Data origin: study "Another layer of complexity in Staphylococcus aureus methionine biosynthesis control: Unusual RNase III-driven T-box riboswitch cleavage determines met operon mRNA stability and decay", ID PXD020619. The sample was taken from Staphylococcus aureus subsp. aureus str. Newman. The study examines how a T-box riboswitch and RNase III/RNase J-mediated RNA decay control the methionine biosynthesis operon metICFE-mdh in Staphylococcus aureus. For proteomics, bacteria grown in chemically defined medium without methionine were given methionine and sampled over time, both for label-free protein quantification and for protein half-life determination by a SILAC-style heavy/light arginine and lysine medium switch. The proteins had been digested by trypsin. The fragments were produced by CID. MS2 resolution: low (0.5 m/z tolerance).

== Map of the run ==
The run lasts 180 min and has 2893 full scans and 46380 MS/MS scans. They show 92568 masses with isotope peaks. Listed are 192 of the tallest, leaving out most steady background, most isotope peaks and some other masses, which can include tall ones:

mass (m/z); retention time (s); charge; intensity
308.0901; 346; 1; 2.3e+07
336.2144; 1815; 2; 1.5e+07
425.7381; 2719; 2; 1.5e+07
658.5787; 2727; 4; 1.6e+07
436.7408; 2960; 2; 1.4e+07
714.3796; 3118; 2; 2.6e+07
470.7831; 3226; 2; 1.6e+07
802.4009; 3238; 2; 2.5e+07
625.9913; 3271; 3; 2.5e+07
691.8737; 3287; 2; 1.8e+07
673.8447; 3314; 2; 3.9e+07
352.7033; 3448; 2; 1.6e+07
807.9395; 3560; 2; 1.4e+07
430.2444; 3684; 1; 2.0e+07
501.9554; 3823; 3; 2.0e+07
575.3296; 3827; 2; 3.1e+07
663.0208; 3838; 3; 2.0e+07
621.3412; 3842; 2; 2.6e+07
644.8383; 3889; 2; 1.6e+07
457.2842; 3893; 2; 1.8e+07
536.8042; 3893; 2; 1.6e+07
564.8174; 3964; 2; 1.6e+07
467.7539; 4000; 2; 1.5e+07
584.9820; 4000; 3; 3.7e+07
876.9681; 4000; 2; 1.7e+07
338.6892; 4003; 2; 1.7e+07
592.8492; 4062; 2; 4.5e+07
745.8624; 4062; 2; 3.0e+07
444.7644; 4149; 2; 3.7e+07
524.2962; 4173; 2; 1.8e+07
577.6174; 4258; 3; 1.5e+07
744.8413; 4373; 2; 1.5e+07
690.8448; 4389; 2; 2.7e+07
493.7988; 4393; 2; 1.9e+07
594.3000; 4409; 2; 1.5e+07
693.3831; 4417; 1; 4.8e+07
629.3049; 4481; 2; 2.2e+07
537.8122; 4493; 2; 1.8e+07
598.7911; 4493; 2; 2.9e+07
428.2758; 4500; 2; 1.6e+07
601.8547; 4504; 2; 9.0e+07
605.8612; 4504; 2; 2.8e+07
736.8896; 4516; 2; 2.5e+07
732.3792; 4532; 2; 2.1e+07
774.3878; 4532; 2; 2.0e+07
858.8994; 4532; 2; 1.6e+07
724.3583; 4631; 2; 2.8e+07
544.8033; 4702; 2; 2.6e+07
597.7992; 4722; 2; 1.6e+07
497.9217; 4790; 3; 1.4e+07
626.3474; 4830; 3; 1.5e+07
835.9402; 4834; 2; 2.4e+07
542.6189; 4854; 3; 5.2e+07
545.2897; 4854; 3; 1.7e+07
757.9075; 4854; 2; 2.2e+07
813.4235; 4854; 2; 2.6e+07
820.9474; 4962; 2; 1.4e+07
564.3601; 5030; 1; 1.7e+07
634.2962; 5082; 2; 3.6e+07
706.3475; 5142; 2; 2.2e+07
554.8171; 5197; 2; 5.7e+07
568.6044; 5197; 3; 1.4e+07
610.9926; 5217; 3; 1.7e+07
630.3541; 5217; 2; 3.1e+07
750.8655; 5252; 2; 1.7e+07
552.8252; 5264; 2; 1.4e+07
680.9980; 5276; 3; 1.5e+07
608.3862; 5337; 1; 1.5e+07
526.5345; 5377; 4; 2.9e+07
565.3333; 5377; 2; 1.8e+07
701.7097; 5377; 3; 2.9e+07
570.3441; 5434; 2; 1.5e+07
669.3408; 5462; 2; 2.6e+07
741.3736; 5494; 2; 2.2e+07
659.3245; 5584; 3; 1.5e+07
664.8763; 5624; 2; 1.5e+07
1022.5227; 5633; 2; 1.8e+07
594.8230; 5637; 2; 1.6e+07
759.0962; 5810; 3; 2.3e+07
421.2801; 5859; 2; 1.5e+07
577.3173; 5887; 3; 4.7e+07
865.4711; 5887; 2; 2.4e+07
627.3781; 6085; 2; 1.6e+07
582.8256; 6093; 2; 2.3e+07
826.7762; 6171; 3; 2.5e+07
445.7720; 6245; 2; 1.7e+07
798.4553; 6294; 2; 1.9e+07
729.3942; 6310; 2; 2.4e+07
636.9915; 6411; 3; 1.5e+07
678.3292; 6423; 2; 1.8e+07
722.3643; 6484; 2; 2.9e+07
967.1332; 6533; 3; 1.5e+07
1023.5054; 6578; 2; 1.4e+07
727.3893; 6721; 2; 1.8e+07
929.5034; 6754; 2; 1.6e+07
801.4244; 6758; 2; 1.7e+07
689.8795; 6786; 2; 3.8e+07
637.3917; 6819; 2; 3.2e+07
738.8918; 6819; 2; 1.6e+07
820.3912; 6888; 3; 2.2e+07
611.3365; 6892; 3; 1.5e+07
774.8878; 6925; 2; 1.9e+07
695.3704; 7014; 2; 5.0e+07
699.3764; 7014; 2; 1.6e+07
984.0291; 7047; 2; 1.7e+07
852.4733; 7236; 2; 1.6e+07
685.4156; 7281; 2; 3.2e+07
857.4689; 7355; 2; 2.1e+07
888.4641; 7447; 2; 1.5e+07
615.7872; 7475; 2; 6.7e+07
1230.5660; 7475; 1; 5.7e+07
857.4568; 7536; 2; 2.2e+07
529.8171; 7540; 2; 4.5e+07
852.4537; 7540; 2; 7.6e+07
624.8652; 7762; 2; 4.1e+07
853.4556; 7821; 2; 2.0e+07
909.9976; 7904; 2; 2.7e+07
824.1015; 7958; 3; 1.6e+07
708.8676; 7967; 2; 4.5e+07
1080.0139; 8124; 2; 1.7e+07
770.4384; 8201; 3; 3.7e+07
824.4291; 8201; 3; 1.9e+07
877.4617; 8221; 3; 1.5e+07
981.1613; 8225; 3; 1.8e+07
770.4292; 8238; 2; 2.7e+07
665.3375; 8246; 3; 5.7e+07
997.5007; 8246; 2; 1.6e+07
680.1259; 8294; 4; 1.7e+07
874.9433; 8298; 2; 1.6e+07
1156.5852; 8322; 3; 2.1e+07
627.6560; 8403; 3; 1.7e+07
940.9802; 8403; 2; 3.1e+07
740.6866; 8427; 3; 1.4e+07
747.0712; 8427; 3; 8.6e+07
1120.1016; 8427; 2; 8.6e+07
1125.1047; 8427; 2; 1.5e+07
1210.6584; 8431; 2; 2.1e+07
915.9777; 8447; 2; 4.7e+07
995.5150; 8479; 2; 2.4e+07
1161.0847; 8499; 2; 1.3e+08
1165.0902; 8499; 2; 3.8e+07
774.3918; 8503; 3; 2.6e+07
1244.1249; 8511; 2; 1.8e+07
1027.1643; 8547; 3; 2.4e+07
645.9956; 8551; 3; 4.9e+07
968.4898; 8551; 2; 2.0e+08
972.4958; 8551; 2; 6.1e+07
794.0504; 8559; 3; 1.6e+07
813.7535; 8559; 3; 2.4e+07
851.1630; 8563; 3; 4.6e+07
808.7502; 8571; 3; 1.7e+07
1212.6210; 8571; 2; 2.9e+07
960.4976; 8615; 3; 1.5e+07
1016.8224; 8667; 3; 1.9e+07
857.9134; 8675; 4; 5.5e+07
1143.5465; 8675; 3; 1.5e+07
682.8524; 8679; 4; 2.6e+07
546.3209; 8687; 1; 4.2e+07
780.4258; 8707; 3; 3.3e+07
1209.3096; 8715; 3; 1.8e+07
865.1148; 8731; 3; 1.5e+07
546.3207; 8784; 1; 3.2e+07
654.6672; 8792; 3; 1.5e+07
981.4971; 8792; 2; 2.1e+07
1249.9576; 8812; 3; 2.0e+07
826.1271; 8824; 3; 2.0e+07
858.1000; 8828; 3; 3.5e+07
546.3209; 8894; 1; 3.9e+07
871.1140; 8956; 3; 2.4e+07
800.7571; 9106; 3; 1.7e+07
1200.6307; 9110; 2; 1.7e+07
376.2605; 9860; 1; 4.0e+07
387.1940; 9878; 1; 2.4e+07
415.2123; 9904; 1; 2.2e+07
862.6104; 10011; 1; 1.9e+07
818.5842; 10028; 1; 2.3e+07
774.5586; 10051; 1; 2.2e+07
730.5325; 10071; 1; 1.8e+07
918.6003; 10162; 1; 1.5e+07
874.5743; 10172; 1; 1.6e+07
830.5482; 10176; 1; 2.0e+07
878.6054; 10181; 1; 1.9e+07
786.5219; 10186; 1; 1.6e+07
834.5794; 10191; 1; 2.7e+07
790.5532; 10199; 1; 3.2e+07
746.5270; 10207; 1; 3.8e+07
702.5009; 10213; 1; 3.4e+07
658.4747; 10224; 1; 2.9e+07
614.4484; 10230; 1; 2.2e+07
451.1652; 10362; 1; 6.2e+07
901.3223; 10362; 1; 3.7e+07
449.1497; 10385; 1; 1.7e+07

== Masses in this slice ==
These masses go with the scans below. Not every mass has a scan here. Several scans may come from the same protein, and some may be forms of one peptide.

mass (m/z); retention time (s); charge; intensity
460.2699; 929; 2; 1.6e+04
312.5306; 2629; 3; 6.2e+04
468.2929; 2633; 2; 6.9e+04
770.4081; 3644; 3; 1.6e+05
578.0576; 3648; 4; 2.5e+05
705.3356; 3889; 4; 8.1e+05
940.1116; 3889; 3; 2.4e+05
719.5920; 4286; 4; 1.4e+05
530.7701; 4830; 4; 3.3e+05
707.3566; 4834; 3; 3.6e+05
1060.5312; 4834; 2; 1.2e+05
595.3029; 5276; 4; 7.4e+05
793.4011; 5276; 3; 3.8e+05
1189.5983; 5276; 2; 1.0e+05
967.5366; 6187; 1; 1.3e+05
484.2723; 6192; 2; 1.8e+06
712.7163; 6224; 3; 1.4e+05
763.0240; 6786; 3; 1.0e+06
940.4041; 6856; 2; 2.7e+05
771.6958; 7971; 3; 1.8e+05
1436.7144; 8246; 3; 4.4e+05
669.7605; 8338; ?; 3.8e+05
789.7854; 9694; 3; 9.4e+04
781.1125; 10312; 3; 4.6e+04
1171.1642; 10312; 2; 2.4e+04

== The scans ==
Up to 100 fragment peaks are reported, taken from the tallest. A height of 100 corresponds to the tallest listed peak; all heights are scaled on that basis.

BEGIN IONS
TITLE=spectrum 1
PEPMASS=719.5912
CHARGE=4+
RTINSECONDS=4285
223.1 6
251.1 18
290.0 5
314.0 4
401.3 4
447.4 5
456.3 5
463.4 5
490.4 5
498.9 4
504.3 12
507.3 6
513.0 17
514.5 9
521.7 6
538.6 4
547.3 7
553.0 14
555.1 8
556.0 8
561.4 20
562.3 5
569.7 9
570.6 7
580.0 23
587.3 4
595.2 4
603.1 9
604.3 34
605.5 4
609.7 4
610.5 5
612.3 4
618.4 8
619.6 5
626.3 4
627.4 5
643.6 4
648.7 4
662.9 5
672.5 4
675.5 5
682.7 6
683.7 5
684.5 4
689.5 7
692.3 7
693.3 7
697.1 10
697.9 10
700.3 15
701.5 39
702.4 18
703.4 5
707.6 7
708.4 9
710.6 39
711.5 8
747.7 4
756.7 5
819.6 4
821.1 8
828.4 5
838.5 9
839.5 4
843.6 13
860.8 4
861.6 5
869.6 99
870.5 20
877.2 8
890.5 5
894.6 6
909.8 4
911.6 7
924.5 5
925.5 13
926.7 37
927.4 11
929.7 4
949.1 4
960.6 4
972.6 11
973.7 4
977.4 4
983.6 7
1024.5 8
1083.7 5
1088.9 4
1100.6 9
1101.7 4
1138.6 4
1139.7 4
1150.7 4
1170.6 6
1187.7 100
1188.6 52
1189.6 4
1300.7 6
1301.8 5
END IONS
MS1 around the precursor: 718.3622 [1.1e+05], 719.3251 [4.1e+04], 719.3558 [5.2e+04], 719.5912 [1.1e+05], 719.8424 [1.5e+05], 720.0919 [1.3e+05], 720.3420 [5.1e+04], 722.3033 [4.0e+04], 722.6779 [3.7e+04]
What it could be:
1. (cam)-HFKDDPNINPEEC(cam)VVVSPDHGGVTR (0.30)
2. H(cam)FKDDPNINPEEC(cam)VVVSPDHGGVTR (0.20)
3. HFK(cam)DDPNINPEEC(cam)VVVSPDHGGVTR (0.10)
4. HFKDD(cam)PNINPEEC(cam)VVVSPDHGGVTR (0.05)
5. none of these (0.35)
Protein: Ribose-phosphate pyrophosphokinase (prs, P65236), if the peptide is right
Peak identities (top candidate): 626.3: y6, 838.5: y8, 925.5: y9, 821.1: y15++, 869.6: y16++, 580.0: y16+++, 700.3: b5, 1138.6: b9, 569.7: b9++, 877.2: b14++, 1300.7: b23++, 603.1: y12-H2O++, 513.0: b8++ or y10++, 926.7: y17++ or b15++, 839.5: y8 iso1

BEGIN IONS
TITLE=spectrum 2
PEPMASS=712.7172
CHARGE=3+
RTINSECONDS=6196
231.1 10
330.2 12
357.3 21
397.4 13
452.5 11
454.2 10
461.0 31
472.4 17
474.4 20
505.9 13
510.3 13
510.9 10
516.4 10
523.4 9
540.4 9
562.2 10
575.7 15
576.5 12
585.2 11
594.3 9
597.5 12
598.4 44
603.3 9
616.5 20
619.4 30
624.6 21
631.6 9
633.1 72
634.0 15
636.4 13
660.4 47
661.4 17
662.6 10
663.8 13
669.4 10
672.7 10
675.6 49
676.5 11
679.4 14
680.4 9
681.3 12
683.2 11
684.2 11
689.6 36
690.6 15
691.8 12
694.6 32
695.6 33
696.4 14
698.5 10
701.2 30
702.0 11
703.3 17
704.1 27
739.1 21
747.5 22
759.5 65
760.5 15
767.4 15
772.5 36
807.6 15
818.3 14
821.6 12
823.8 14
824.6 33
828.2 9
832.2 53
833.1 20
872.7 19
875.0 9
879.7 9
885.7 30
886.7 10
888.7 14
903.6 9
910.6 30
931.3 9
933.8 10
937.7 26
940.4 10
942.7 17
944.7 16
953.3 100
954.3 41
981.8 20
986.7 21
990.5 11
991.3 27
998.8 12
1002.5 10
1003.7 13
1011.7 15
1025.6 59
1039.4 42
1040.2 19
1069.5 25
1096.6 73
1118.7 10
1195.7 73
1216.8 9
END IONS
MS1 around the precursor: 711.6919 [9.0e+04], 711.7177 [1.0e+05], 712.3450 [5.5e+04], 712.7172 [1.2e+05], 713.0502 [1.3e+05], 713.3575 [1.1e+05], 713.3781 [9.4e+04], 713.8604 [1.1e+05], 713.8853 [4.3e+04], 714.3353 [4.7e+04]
What it could be:
1. RPRPNVAEVMNIVGEIEGR (0.99)
Protein: Ribose-phosphate pyrophosphokinase (prs, P65236)
Peak identities: 474.4: y4, 603.3: y5, 660.4: y6, 759.5: y7, 990.5: y18++, 461.0: b8++, 510.3: b9++, 633.1: b11++, 689.6: b12++, 739.1: b13++, 767.4: b14++, 832.2: b15++, 888.7: b16++, 953.3: b17++, 661.4: y6 iso1, 760.5: y7 iso1

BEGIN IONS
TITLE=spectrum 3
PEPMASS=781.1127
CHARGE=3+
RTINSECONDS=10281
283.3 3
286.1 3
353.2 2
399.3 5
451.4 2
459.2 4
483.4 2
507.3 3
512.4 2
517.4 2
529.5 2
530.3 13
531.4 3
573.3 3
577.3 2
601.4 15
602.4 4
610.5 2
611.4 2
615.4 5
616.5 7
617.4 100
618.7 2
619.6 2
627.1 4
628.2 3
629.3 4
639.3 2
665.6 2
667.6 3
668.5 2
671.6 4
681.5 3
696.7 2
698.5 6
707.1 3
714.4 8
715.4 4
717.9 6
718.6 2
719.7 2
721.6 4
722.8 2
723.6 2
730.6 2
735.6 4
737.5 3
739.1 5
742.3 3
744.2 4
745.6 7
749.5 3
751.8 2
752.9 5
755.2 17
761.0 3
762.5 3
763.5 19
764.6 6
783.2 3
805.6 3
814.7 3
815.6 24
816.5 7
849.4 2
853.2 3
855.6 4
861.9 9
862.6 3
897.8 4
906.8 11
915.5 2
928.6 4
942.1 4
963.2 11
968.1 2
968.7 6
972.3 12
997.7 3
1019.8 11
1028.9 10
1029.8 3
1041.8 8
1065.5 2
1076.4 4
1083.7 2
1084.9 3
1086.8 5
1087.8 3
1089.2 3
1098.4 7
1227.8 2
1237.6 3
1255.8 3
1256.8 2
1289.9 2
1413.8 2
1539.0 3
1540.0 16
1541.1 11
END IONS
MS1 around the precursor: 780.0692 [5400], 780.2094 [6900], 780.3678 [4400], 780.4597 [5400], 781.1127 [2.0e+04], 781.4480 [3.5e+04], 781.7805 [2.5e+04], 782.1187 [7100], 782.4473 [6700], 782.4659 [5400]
What it could be:
1. TAIIIDDIIDTAGTITLAAQALK (0.99)
Protein: Ribose-phosphate pyrophosphokinase (prs, P65236)
Peak identities: 459.2: y4, 530.3: y5, 601.4: y6, 714.4: y7, 815.6: y8, 928.6: y9, 1086.8: y11, 915.5: y18++, 972.3: y19++, 1028.9: y20++, 286.1: b3, 399.3: b4, 742.3: b7, 855.6: b8, 1083.7: b10, 1255.8: b12, 1413.8: b14, 942.1: b19++, 1041.8: b21++, 963.2: y19-H2O++, 1019.8: y20-H2O++, 755.2: b15-H2O++, 861.9: b17-H2O++, 906.8: b18++ or y18-H2O++, 531.4: y5 iso1, 602.4: y6 iso1, 715.4: y7 iso1, 816.5: y8 iso1, 1087.8: y11 iso1, 1256.8: b12 iso1

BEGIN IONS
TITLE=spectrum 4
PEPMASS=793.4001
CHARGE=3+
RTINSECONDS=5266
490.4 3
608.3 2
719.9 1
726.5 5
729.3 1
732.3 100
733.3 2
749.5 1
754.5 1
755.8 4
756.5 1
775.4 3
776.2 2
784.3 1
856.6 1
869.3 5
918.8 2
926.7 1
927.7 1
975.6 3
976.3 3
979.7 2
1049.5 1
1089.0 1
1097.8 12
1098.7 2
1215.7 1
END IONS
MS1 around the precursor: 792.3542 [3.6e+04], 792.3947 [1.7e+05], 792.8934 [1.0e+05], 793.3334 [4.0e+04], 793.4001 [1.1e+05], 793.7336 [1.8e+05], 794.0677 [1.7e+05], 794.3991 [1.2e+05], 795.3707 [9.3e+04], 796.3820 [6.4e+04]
What it could be:
1. LAPFNVTLQHYDPINQQDHK (0.90)
Protein: Formate dehydrogenase (NWMN_0121, A0A0H3KDH5)
Peak identities: 490.4: y8++, 869.3: y14++, 975.6: y16++, 1097.8: y18++, 732.3: y18+++, 755.8: y19+++

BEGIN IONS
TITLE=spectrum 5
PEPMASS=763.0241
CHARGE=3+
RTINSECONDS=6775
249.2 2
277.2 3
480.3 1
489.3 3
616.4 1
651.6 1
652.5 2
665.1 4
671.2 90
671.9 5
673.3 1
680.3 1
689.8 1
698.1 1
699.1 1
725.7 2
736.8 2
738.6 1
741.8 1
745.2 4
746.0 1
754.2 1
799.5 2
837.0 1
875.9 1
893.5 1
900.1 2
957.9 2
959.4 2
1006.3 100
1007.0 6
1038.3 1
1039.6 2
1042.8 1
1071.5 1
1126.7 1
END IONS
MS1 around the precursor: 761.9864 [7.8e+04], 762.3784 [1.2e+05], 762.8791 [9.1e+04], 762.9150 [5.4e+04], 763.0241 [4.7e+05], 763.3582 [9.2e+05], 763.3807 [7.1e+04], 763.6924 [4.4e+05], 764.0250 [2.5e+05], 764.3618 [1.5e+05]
What it could be:
1. LYPELPHSDYIC(cam)FYPMNK (0.90)
Protein: Coproheme decarboxylase (chdC, A6QEP0)
Peak identities: 489.3: y4, 652.5: y5, 1006.3: y16++, 671.2: y16+++, 725.7: y17+++, 277.2: b2, 745.2: b12++, 900.1: b14++

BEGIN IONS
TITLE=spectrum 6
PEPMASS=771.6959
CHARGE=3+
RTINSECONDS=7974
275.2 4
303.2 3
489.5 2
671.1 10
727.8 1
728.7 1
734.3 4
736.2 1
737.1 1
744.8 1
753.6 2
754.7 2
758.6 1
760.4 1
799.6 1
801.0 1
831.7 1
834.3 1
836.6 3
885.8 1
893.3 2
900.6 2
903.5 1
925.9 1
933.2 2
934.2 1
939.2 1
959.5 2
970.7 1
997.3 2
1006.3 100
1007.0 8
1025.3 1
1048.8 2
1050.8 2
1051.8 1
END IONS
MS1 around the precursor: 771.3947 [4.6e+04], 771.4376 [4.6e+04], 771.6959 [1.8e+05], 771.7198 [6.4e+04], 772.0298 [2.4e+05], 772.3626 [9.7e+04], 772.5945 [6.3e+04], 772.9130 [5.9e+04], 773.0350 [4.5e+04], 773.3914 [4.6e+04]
What it could be:
1. (+26)-LYPELPHSDYIC(cam)FYPMNK (0.40)
2. none of these (0.60)
Protein: Coproheme decarboxylase (chdC, A6QEP0), if the peptide is right
Peak identities: 836.6: y13++, 1006.3: y16++, 671.1: y16+++, 303.2: b2, 997.3: y16-H2O++, 275.2: a2

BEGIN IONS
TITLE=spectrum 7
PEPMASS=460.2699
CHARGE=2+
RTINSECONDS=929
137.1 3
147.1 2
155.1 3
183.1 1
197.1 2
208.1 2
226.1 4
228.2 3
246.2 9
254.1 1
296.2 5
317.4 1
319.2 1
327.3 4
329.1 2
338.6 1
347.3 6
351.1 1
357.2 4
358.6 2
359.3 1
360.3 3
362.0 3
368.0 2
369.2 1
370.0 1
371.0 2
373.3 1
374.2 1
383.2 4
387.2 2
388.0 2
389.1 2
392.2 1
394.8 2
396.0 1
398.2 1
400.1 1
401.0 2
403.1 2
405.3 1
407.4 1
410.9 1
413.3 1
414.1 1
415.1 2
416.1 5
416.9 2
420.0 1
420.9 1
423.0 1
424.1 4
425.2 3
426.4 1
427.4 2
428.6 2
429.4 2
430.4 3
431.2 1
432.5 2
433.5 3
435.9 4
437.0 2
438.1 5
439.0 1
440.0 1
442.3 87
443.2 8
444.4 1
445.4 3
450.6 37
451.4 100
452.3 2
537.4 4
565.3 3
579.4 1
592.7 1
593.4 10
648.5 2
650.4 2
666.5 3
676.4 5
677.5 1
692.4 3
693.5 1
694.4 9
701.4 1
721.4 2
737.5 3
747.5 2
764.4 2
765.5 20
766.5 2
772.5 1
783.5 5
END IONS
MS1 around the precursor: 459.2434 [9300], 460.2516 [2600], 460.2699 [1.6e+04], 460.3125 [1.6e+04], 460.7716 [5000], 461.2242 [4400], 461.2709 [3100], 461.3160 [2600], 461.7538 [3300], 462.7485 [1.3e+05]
What it could be:
1. SR(+10)EPITAK(+8) (0.99)
Protein: Ribose-phosphate pyrophosphokinase (prs, P65236)
Peak identities: 155.1: y1, 327.3: y3, 537.4: y5, 383.2: b3, 593.4: b5, 694.4: b6, 765.5: b7, 648.5: y6-H2O, 676.4: b6-H2O, 747.5: b7-H2O, 737.5: a7, 451.4: prec-H2O++, 677.5: b6-H2O iso1, 766.5: b7 iso1

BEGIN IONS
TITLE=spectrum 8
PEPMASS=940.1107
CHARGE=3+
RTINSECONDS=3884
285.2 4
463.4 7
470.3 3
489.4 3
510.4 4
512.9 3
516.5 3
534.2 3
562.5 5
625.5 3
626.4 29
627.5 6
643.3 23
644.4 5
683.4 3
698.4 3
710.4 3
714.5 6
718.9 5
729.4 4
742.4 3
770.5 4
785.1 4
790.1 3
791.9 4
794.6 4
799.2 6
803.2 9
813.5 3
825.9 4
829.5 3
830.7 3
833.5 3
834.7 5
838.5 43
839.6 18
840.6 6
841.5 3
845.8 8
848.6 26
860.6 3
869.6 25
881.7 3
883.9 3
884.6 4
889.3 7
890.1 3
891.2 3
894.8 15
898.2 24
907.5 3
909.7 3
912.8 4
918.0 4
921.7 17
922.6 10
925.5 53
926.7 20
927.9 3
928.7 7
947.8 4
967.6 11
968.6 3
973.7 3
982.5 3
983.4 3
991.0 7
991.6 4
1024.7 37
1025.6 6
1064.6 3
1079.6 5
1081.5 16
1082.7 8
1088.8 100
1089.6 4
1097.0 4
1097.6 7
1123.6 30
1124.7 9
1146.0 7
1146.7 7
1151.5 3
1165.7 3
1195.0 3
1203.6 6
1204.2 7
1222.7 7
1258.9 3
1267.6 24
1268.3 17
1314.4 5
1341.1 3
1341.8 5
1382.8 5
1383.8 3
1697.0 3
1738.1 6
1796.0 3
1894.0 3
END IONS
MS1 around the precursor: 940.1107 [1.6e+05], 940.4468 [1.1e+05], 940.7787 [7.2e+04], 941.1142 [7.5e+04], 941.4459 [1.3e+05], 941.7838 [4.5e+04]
What it could be:
1. HFKDDPNINPEEC(cam)VVVSPDHGGVTR (0.99)
Protein: Ribose-phosphate pyrophosphokinase (prs, P65236)
Peak identities: 489.4: y5, 626.4: y6, 838.5: y8, 925.5: y9, 1024.7: y10, 1123.6: y11, 1382.8: y13, 869.6: y16++, 1088.8: y20++, 1203.6: y22++, 803.2: y22+++, 1267.6: y23++, 894.8: y24+++, 285.2: b2, 643.3: b5, 967.6: b8, 1081.5: b9, 718.9: b12++, 898.2: b15++, 1894.0: b16, 991.0: b17++, 1165.7: b20++, 907.5: y9-H2O, 1064.6: b9-NH3, 848.6: b14++ or b23+++, 627.5: y6 iso1, 644.4: b5 iso1, 839.6: y8 iso1, 968.6: b8 iso1, 1025.6: y10 iso1, 1082.7: b9 iso1, 1124.7: y11 iso1, 1383.8: y13 iso1

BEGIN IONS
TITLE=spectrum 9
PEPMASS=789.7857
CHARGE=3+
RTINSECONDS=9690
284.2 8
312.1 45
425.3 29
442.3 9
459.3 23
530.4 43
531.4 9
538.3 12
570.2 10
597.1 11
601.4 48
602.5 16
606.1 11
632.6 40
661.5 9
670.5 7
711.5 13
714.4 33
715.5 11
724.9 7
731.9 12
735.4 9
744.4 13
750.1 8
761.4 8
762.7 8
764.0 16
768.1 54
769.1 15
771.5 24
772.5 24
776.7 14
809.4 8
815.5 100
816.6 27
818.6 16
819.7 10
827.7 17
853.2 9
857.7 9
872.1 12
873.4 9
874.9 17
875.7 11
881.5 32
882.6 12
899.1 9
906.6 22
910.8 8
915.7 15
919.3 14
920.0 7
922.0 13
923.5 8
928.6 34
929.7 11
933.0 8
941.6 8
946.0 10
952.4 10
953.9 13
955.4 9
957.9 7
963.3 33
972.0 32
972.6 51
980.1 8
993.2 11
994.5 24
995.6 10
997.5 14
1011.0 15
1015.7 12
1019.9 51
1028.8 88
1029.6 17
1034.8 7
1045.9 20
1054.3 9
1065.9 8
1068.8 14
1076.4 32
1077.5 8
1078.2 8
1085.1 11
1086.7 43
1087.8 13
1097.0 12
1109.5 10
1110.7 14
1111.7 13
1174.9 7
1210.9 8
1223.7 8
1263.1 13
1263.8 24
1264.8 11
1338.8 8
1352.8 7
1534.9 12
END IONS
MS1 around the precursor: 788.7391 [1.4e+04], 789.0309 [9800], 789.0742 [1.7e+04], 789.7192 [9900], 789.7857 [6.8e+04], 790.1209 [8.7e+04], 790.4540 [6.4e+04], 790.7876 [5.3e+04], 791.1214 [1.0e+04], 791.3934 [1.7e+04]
Compared with scan 3, this peptide measures about 26.02 Da heavier. The peaks in common include scan 3's y6, y7, y8, y9, y11, y18++, y19++ and y20++. Shifted by that mass: scan 3's b3 to 312.1, b4 to 425.3, b8 to 881.5.
What it could be:
1. (+26)-TAIIIDDIIDTAGTITLAAQALK (0.85)
2. none of these (0.15)
Protein: Ribose-phosphate pyrophosphokinase (prs, P65236)
Peak identities: 459.3: y4, 530.4: y5, 601.4: y6, 714.4: y7, 815.5: y8, 928.6: y9, 1029.6: y10, 1086.7: y11, 915.7: y18++, 972.0: y19++, 1028.8: y20++, 1085.1: y21++, 312.1: b3, 425.3: b4, 881.5: b8, 994.5: b9, 1210.9: b11, 606.1: b11++, 1338.8: b13, 827.7: b16++, 920.0: b18++, 442.3: y4-NH3, 597.1: b11-H2O++, 632.6: b12-H2O++, 711.5: b14-H2O++, 768.1: b15-H2O++, 818.6: b16-H2O++, 284.2: a3, 531.4: y5 iso1, 602.5: y6 iso1, 715.5: y7 iso1, 816.6: y8 iso1, 882.6: b8 iso1, 929.7: y9 iso1, 995.6: b9 iso1, 1087.8: y11 iso1

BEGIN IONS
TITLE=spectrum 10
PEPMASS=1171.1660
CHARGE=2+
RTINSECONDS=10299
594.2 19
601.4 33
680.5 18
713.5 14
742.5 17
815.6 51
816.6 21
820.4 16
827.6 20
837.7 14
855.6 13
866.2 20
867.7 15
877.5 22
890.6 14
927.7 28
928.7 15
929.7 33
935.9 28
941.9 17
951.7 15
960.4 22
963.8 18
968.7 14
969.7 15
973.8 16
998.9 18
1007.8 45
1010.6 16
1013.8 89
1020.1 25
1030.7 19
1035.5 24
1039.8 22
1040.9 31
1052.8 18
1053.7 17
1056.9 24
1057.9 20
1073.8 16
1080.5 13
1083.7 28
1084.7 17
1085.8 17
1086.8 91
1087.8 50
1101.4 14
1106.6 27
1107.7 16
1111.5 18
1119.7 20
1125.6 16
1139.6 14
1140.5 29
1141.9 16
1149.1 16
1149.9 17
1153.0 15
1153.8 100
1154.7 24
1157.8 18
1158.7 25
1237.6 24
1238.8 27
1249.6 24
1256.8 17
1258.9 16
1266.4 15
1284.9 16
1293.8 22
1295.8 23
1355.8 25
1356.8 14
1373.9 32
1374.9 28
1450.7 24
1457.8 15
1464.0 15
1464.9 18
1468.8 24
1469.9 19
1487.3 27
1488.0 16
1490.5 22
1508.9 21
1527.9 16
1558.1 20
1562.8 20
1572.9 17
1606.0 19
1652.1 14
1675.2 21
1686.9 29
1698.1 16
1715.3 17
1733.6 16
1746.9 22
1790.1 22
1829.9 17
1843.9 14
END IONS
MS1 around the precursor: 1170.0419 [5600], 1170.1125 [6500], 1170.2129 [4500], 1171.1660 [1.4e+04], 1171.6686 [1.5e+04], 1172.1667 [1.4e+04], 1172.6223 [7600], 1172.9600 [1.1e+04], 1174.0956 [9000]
The same neutral mass as scan 3, in a different charge state and at about the same time. Shared peaks include that scan's b7, b8, b10, y6, y8, y9 and y11.
What it could be:
1. TAIIIDDIIDTAGTITLAAQALK (0.99)
Protein: Ribose-phosphate pyrophosphokinase (prs, P65236)
Peak identities: 601.4: y6, 815.6: y8, 928.7: y9, 1086.8: y11, 1157.8: y12, 1258.9: y13, 1373.9: y14, 742.5: b7, 855.6: b8, 968.7: b9, 1083.7: b10, 1508.9: b15-H2O, 827.6: a8, 816.6: y8 iso1, 1084.7: b10 iso1, 1087.8: y11 iso1, 1374.9: y14 iso1

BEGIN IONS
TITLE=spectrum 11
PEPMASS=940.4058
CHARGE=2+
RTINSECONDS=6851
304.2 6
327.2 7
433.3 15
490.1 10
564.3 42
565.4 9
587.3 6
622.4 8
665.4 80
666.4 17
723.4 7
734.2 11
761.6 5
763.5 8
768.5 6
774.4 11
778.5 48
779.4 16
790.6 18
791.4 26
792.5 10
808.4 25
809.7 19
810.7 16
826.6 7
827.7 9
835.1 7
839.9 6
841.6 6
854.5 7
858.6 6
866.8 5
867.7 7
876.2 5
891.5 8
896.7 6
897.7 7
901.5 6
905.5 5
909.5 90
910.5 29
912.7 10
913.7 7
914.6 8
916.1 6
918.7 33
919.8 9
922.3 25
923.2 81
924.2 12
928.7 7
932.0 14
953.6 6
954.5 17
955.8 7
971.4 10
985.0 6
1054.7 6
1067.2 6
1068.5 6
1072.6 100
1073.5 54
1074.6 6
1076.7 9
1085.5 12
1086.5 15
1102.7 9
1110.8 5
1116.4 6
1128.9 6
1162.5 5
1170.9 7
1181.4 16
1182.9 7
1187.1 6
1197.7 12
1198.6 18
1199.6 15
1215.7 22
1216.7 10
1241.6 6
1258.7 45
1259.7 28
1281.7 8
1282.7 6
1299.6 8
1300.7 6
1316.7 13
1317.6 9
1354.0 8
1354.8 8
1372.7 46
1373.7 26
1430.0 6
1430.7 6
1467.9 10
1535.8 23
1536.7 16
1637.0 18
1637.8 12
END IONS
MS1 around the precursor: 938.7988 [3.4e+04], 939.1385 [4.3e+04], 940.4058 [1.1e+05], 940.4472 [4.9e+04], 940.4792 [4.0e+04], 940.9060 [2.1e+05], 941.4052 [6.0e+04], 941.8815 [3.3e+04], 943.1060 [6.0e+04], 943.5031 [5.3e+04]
What it could be:
1. NETYNWYMLTMEER (0.99)
Protein: Coproheme decarboxylase (chdC, A6QEP0)
Peak identities: 304.2: y2, 433.3: y3, 564.3: y4, 665.4: y5, 778.5: y6, 909.5: y7, 1072.6: y8, 1258.7: y9, 1372.7: y10, 1535.8: y11, 768.5: y11++, 622.4: b5, 808.4: b6, 971.4: b7, 1102.7: b8, 1215.7: b9, 1316.7: b10, 891.5: y7-H2O, 1054.7: y8-H2O, 1241.6: y9-NH3, 327.2: b3-H2O, 791.4: b6-NH3, 953.6: b7-H2O, 954.5: b7-NH3, 1085.5: b8-NH3, 1197.7: b9-H2O, 1198.6: b9-NH3, 1299.6: b10-NH3, 1430.7: b11-NH3, 565.4: y4 iso1, 666.4: y5 iso1, 779.4: y6 iso1, 792.5: b6-NH3 iso1, 910.5: y7 iso1, 1073.5: y8 iso1, 1199.6: b9-NH3 iso1, 1216.7: b9 iso1, 1259.7: y9 iso1, 1300.7: b10-NH3 iso1, 1317.6: b10 iso1, 1373.7: y10 iso1, 1536.7: y11 iso1

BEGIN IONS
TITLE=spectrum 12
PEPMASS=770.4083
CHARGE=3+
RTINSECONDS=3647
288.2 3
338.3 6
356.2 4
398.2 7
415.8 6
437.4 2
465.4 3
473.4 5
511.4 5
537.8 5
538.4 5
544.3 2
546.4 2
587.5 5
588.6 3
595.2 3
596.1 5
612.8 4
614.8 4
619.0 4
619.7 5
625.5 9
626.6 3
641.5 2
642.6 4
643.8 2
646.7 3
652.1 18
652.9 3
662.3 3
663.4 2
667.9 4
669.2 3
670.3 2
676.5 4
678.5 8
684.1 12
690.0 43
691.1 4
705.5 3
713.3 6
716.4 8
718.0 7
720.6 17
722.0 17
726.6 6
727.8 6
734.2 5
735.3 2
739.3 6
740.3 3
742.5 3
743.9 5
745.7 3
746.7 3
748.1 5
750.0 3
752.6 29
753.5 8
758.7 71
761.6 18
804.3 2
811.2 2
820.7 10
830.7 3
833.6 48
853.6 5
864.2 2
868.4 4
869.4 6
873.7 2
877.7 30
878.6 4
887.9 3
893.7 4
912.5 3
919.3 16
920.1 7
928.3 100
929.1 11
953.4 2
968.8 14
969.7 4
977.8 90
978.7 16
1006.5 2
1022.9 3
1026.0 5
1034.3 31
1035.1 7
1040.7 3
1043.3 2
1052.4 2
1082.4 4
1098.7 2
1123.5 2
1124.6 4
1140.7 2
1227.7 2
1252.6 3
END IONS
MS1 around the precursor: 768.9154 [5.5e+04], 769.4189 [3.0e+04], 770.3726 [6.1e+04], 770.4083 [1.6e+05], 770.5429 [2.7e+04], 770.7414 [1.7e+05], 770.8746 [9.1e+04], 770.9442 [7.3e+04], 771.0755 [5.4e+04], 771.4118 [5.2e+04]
What it could be:
1. ELIVTNSIHLDEDRKPSNTK (0.99)
Protein: Ribose-phosphate pyrophosphokinase (prs, P65236)
Peak identities: 546.4: y5, 720.6: y12++, 820.7: y14++, 877.7: y15++, 928.3: y16++, 977.8: y17++, 1034.3: y18++, 690.0: y18+++, 356.2: b3, 968.8: y17-H2O++, 652.1: y11++ or y17+++, 919.3: y16-H2O++ or y16-NH3++

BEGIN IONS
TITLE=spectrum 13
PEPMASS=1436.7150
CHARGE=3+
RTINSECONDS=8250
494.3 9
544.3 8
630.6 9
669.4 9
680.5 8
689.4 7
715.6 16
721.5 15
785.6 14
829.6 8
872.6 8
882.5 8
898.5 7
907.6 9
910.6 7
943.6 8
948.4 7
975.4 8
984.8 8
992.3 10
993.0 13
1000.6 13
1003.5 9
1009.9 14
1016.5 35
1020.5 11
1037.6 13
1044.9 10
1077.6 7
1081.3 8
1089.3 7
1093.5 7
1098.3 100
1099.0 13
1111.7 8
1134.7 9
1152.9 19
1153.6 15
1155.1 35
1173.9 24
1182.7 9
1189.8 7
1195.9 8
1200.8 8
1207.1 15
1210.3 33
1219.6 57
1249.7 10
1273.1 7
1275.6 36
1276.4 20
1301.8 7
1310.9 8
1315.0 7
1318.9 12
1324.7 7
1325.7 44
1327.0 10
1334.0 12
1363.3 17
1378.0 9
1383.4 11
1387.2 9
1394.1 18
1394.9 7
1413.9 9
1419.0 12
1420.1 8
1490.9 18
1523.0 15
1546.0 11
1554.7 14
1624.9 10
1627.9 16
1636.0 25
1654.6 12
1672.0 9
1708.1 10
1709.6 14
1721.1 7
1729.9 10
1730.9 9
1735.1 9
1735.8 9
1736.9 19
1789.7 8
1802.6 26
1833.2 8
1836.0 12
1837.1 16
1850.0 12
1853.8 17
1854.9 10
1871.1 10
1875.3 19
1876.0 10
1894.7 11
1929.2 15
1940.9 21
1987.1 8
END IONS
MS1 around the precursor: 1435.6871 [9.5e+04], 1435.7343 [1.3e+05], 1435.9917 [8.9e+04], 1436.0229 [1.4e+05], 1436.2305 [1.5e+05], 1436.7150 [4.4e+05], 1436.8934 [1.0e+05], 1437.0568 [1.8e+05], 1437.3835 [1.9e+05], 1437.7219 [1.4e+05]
What it could be:
1. LIGGSGNYQFYQTNDVIEIPDAN(deam)QFEIVHSELLNQNVK (0.40)
2. LIGGSGNYQFYQTNDVIEIPDANQ(deam)FEIVHSELLNQNVK (0.10)
3. LIGGSGNYQFYQTNDVIEIPDANQFEIVHSELLN(deam)QNVK (0.05)
4. LIGGSGNYQFYQTNDVIEIPDANQFEIVHSELLNQNVK via the M+1 peak (0.05)
5. none of these (0.40)
Protein: Riboflavin biosynthesis protein RibD (ribD, A0A0H3K8V2), if the peptide is right
Peak identities (top candidate): 715.6: y6, 1044.9: y9, 1523.0: y13, 1098.3: y19++, 1155.1: y20++, 1219.6: y21++, 1325.7: y23++, 1383.4: y24++, 1490.9: y26++, 1275.6: y32+++, 1037.6: b10, 1200.8: b11, 1871.1: b17, 872.6: b9-H2O, 1182.7: b11-H2O, 1189.8: b22-H2O++, 1729.9: a16, 1394.1: b25++ or y12

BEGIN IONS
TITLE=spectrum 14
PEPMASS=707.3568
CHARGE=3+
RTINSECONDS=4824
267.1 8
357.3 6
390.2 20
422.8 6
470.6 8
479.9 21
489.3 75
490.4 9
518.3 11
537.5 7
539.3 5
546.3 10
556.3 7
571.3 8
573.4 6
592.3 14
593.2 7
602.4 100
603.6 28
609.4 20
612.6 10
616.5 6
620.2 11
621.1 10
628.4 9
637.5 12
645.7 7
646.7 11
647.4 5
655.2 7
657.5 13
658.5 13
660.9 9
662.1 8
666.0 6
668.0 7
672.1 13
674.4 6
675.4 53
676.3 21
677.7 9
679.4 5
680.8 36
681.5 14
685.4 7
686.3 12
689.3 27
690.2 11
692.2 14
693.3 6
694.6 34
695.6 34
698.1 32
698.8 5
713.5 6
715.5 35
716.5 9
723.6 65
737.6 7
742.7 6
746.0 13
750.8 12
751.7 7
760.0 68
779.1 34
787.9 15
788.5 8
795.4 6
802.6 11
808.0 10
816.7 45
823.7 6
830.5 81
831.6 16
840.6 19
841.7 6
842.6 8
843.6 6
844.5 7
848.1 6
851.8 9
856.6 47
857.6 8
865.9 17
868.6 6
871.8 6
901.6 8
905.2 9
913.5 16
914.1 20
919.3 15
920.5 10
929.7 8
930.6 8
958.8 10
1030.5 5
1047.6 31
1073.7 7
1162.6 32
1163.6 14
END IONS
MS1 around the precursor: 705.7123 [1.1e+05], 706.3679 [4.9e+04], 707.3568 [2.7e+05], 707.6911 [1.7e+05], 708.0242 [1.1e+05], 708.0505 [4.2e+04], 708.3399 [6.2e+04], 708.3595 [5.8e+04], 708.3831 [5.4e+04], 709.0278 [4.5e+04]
What it could be:
1. FFNHEPFQDKDIIVASGR (0.99)
Protein: Formate dehydrogenase (NWMN_0121, A0A0H3KDH5)
Peak identities: 390.2: y4, 489.3: y5, 602.4: y6, 715.5: y7, 830.5: y8, 958.8: y9, 479.9: y9++, 1073.7: y10, 537.5: y10++, 723.6: y13++, 856.6: y15++, 913.5: y16++, 546.3: b4, 675.4: b5, 1047.6: b8, 1162.6: b9, 760.0: b12++, 816.7: b13++, 865.9: b14++, 1030.5: b8-NH3, 694.6: b11-H2O++, 267.1: a2, 518.3: a4, 490.4: y5 iso1, 676.3: b5 iso1, 716.5: y7 iso1, 831.6: y8 iso1, 1163.6: b9 iso1

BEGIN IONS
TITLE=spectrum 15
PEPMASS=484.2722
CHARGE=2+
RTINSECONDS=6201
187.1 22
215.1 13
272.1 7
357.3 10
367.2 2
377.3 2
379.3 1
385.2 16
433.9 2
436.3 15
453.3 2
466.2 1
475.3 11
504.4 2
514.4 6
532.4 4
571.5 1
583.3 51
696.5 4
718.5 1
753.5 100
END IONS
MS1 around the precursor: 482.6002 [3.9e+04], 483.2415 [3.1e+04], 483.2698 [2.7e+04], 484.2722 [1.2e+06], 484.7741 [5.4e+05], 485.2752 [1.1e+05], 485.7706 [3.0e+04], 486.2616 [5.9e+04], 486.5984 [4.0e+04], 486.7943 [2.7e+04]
What it could be:
1. TIGIFGFGR (0.99)
Protein: Formate dehydrogenase (NWMN_0121, A0A0H3KDH5)
Peak identities: 379.3: y3, 436.3: y4, 583.3: y5, 696.5: y6, 753.5: y7, 377.3: y7++, 272.1: b3, 385.2: b4, 532.4: b5, 367.2: b4-H2O, 514.4: b5-H2O, 718.5: b7-H2O, 187.1: a2, 357.3: a4, 215.1: b2 or y2-NH3, 475.3: prec-H2O++

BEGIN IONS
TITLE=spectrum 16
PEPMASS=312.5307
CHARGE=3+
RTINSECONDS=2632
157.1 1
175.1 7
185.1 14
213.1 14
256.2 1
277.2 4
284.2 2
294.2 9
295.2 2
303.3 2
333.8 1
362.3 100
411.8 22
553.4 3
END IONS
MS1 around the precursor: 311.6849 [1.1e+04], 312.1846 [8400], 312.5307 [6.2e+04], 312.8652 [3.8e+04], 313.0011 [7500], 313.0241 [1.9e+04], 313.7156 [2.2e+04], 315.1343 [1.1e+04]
What it could be:
1. IVGIGAHLR (0.99)
Protein: Riboflavin biosynthesis protein RibD (ribD, A0A0H3K8V2)
Peak identities: 175.1: y1, 553.4: y5, 277.2: y5++, 362.3: y7++, 411.8: y8++, 213.1: b2, 185.1: a2 or y5+++

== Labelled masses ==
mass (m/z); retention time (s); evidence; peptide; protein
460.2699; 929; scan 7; SR(+10)EPITAK(+8); prs
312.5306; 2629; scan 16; IVGIGAHLR; ribD
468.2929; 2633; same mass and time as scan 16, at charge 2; IVGIGAHLR; ribD
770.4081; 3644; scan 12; ELIVTNSIHLDEDRKPSNTK; prs
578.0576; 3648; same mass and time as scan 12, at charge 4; ELIVTNSIHLDEDRKPSNTK; prs
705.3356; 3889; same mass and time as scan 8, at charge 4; HFKDDPNINPEEC(cam)VVVSPDHGGVTR; prs
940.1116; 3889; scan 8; HFKDDPNINPEEC(cam)VVVSPDHGGVTR; prs
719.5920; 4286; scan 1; (cam)-HFKDDPNINPEEC(cam)VVVSPDHGGVTR (only a guess); prs, if the peptide is right
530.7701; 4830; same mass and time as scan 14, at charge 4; FFNHEPFQDKDIIVASGR; Formate dehydrogenase (A0A0H3KDH5)
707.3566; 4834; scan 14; FFNHEPFQDKDIIVASGR; Formate dehydrogenase (A0A0H3KDH5)
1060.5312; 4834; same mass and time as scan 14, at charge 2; FFNHEPFQDKDIIVASGR; Formate dehydrogenase (A0A0H3KDH5)
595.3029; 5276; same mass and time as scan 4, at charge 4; LAPFNVTLQHYDPINQQDHK; Formate dehydrogenase (A0A0H3KDH5)
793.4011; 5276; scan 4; LAPFNVTLQHYDPINQQDHK; Formate dehydrogenase (A0A0H3KDH5)
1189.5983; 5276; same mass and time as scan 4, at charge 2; LAPFNVTLQHYDPINQQDHK; Formate dehydrogenase (A0A0H3KDH5)
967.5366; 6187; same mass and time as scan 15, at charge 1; TIGIFGFGR; Formate dehydrogenase (A0A0H3KDH5)
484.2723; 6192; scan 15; TIGIFGFGR; Formate dehydrogenase (A0A0H3KDH5)
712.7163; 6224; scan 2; RPRPNVAEVMNIVGEIEGR; prs
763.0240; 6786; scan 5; LYPELPHSDYIC(cam)FYPMNK; chdC
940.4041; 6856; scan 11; NETYNWYMLTMEER; chdC
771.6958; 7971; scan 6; (+26)-LYPELPHSDYIC(cam)FYPMNK (only a guess); chdC, if the peptide is right
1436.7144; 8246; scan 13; LIGGSGNYQFYQTNDVIEIPDAN(deam)QFEIVHSELLNQNVK (only a guess); ribD, if the peptide is right
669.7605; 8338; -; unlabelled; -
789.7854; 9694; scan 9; (+26)-TAIIIDDIIDTAGTITLAAQALK; prs
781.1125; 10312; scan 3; TAIIIDDIIDTAGTITLAAQALK; prs
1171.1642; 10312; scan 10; TAIIIDDIIDTAGTITLAAQALK; prs

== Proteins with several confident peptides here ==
- Scans 2, 3, 7, 8, 9, 10 and 12: 5 peptides of Ribose-phosphate pyrophosphokinase (prs, P65236). These scans cover residues 110-117, 161-185, 204-245 and 276-295 of its 321 residues. Scan 1 may belong here too.
- Scans 4, 14 and 15: 3 peptides of Formate dehydrogenase (NWMN_0121, A0A0H3KDH5). These scans cover residues 158-166, 175-194 and 315-332 of its 341 residues.
- Scans 5 and 11: 2 peptides of Coproheme decarboxylase (chdC, A6QEP0). These scans cover residues 132-149 and 152-165 of its 250 residues. Scan 6 may belong here too.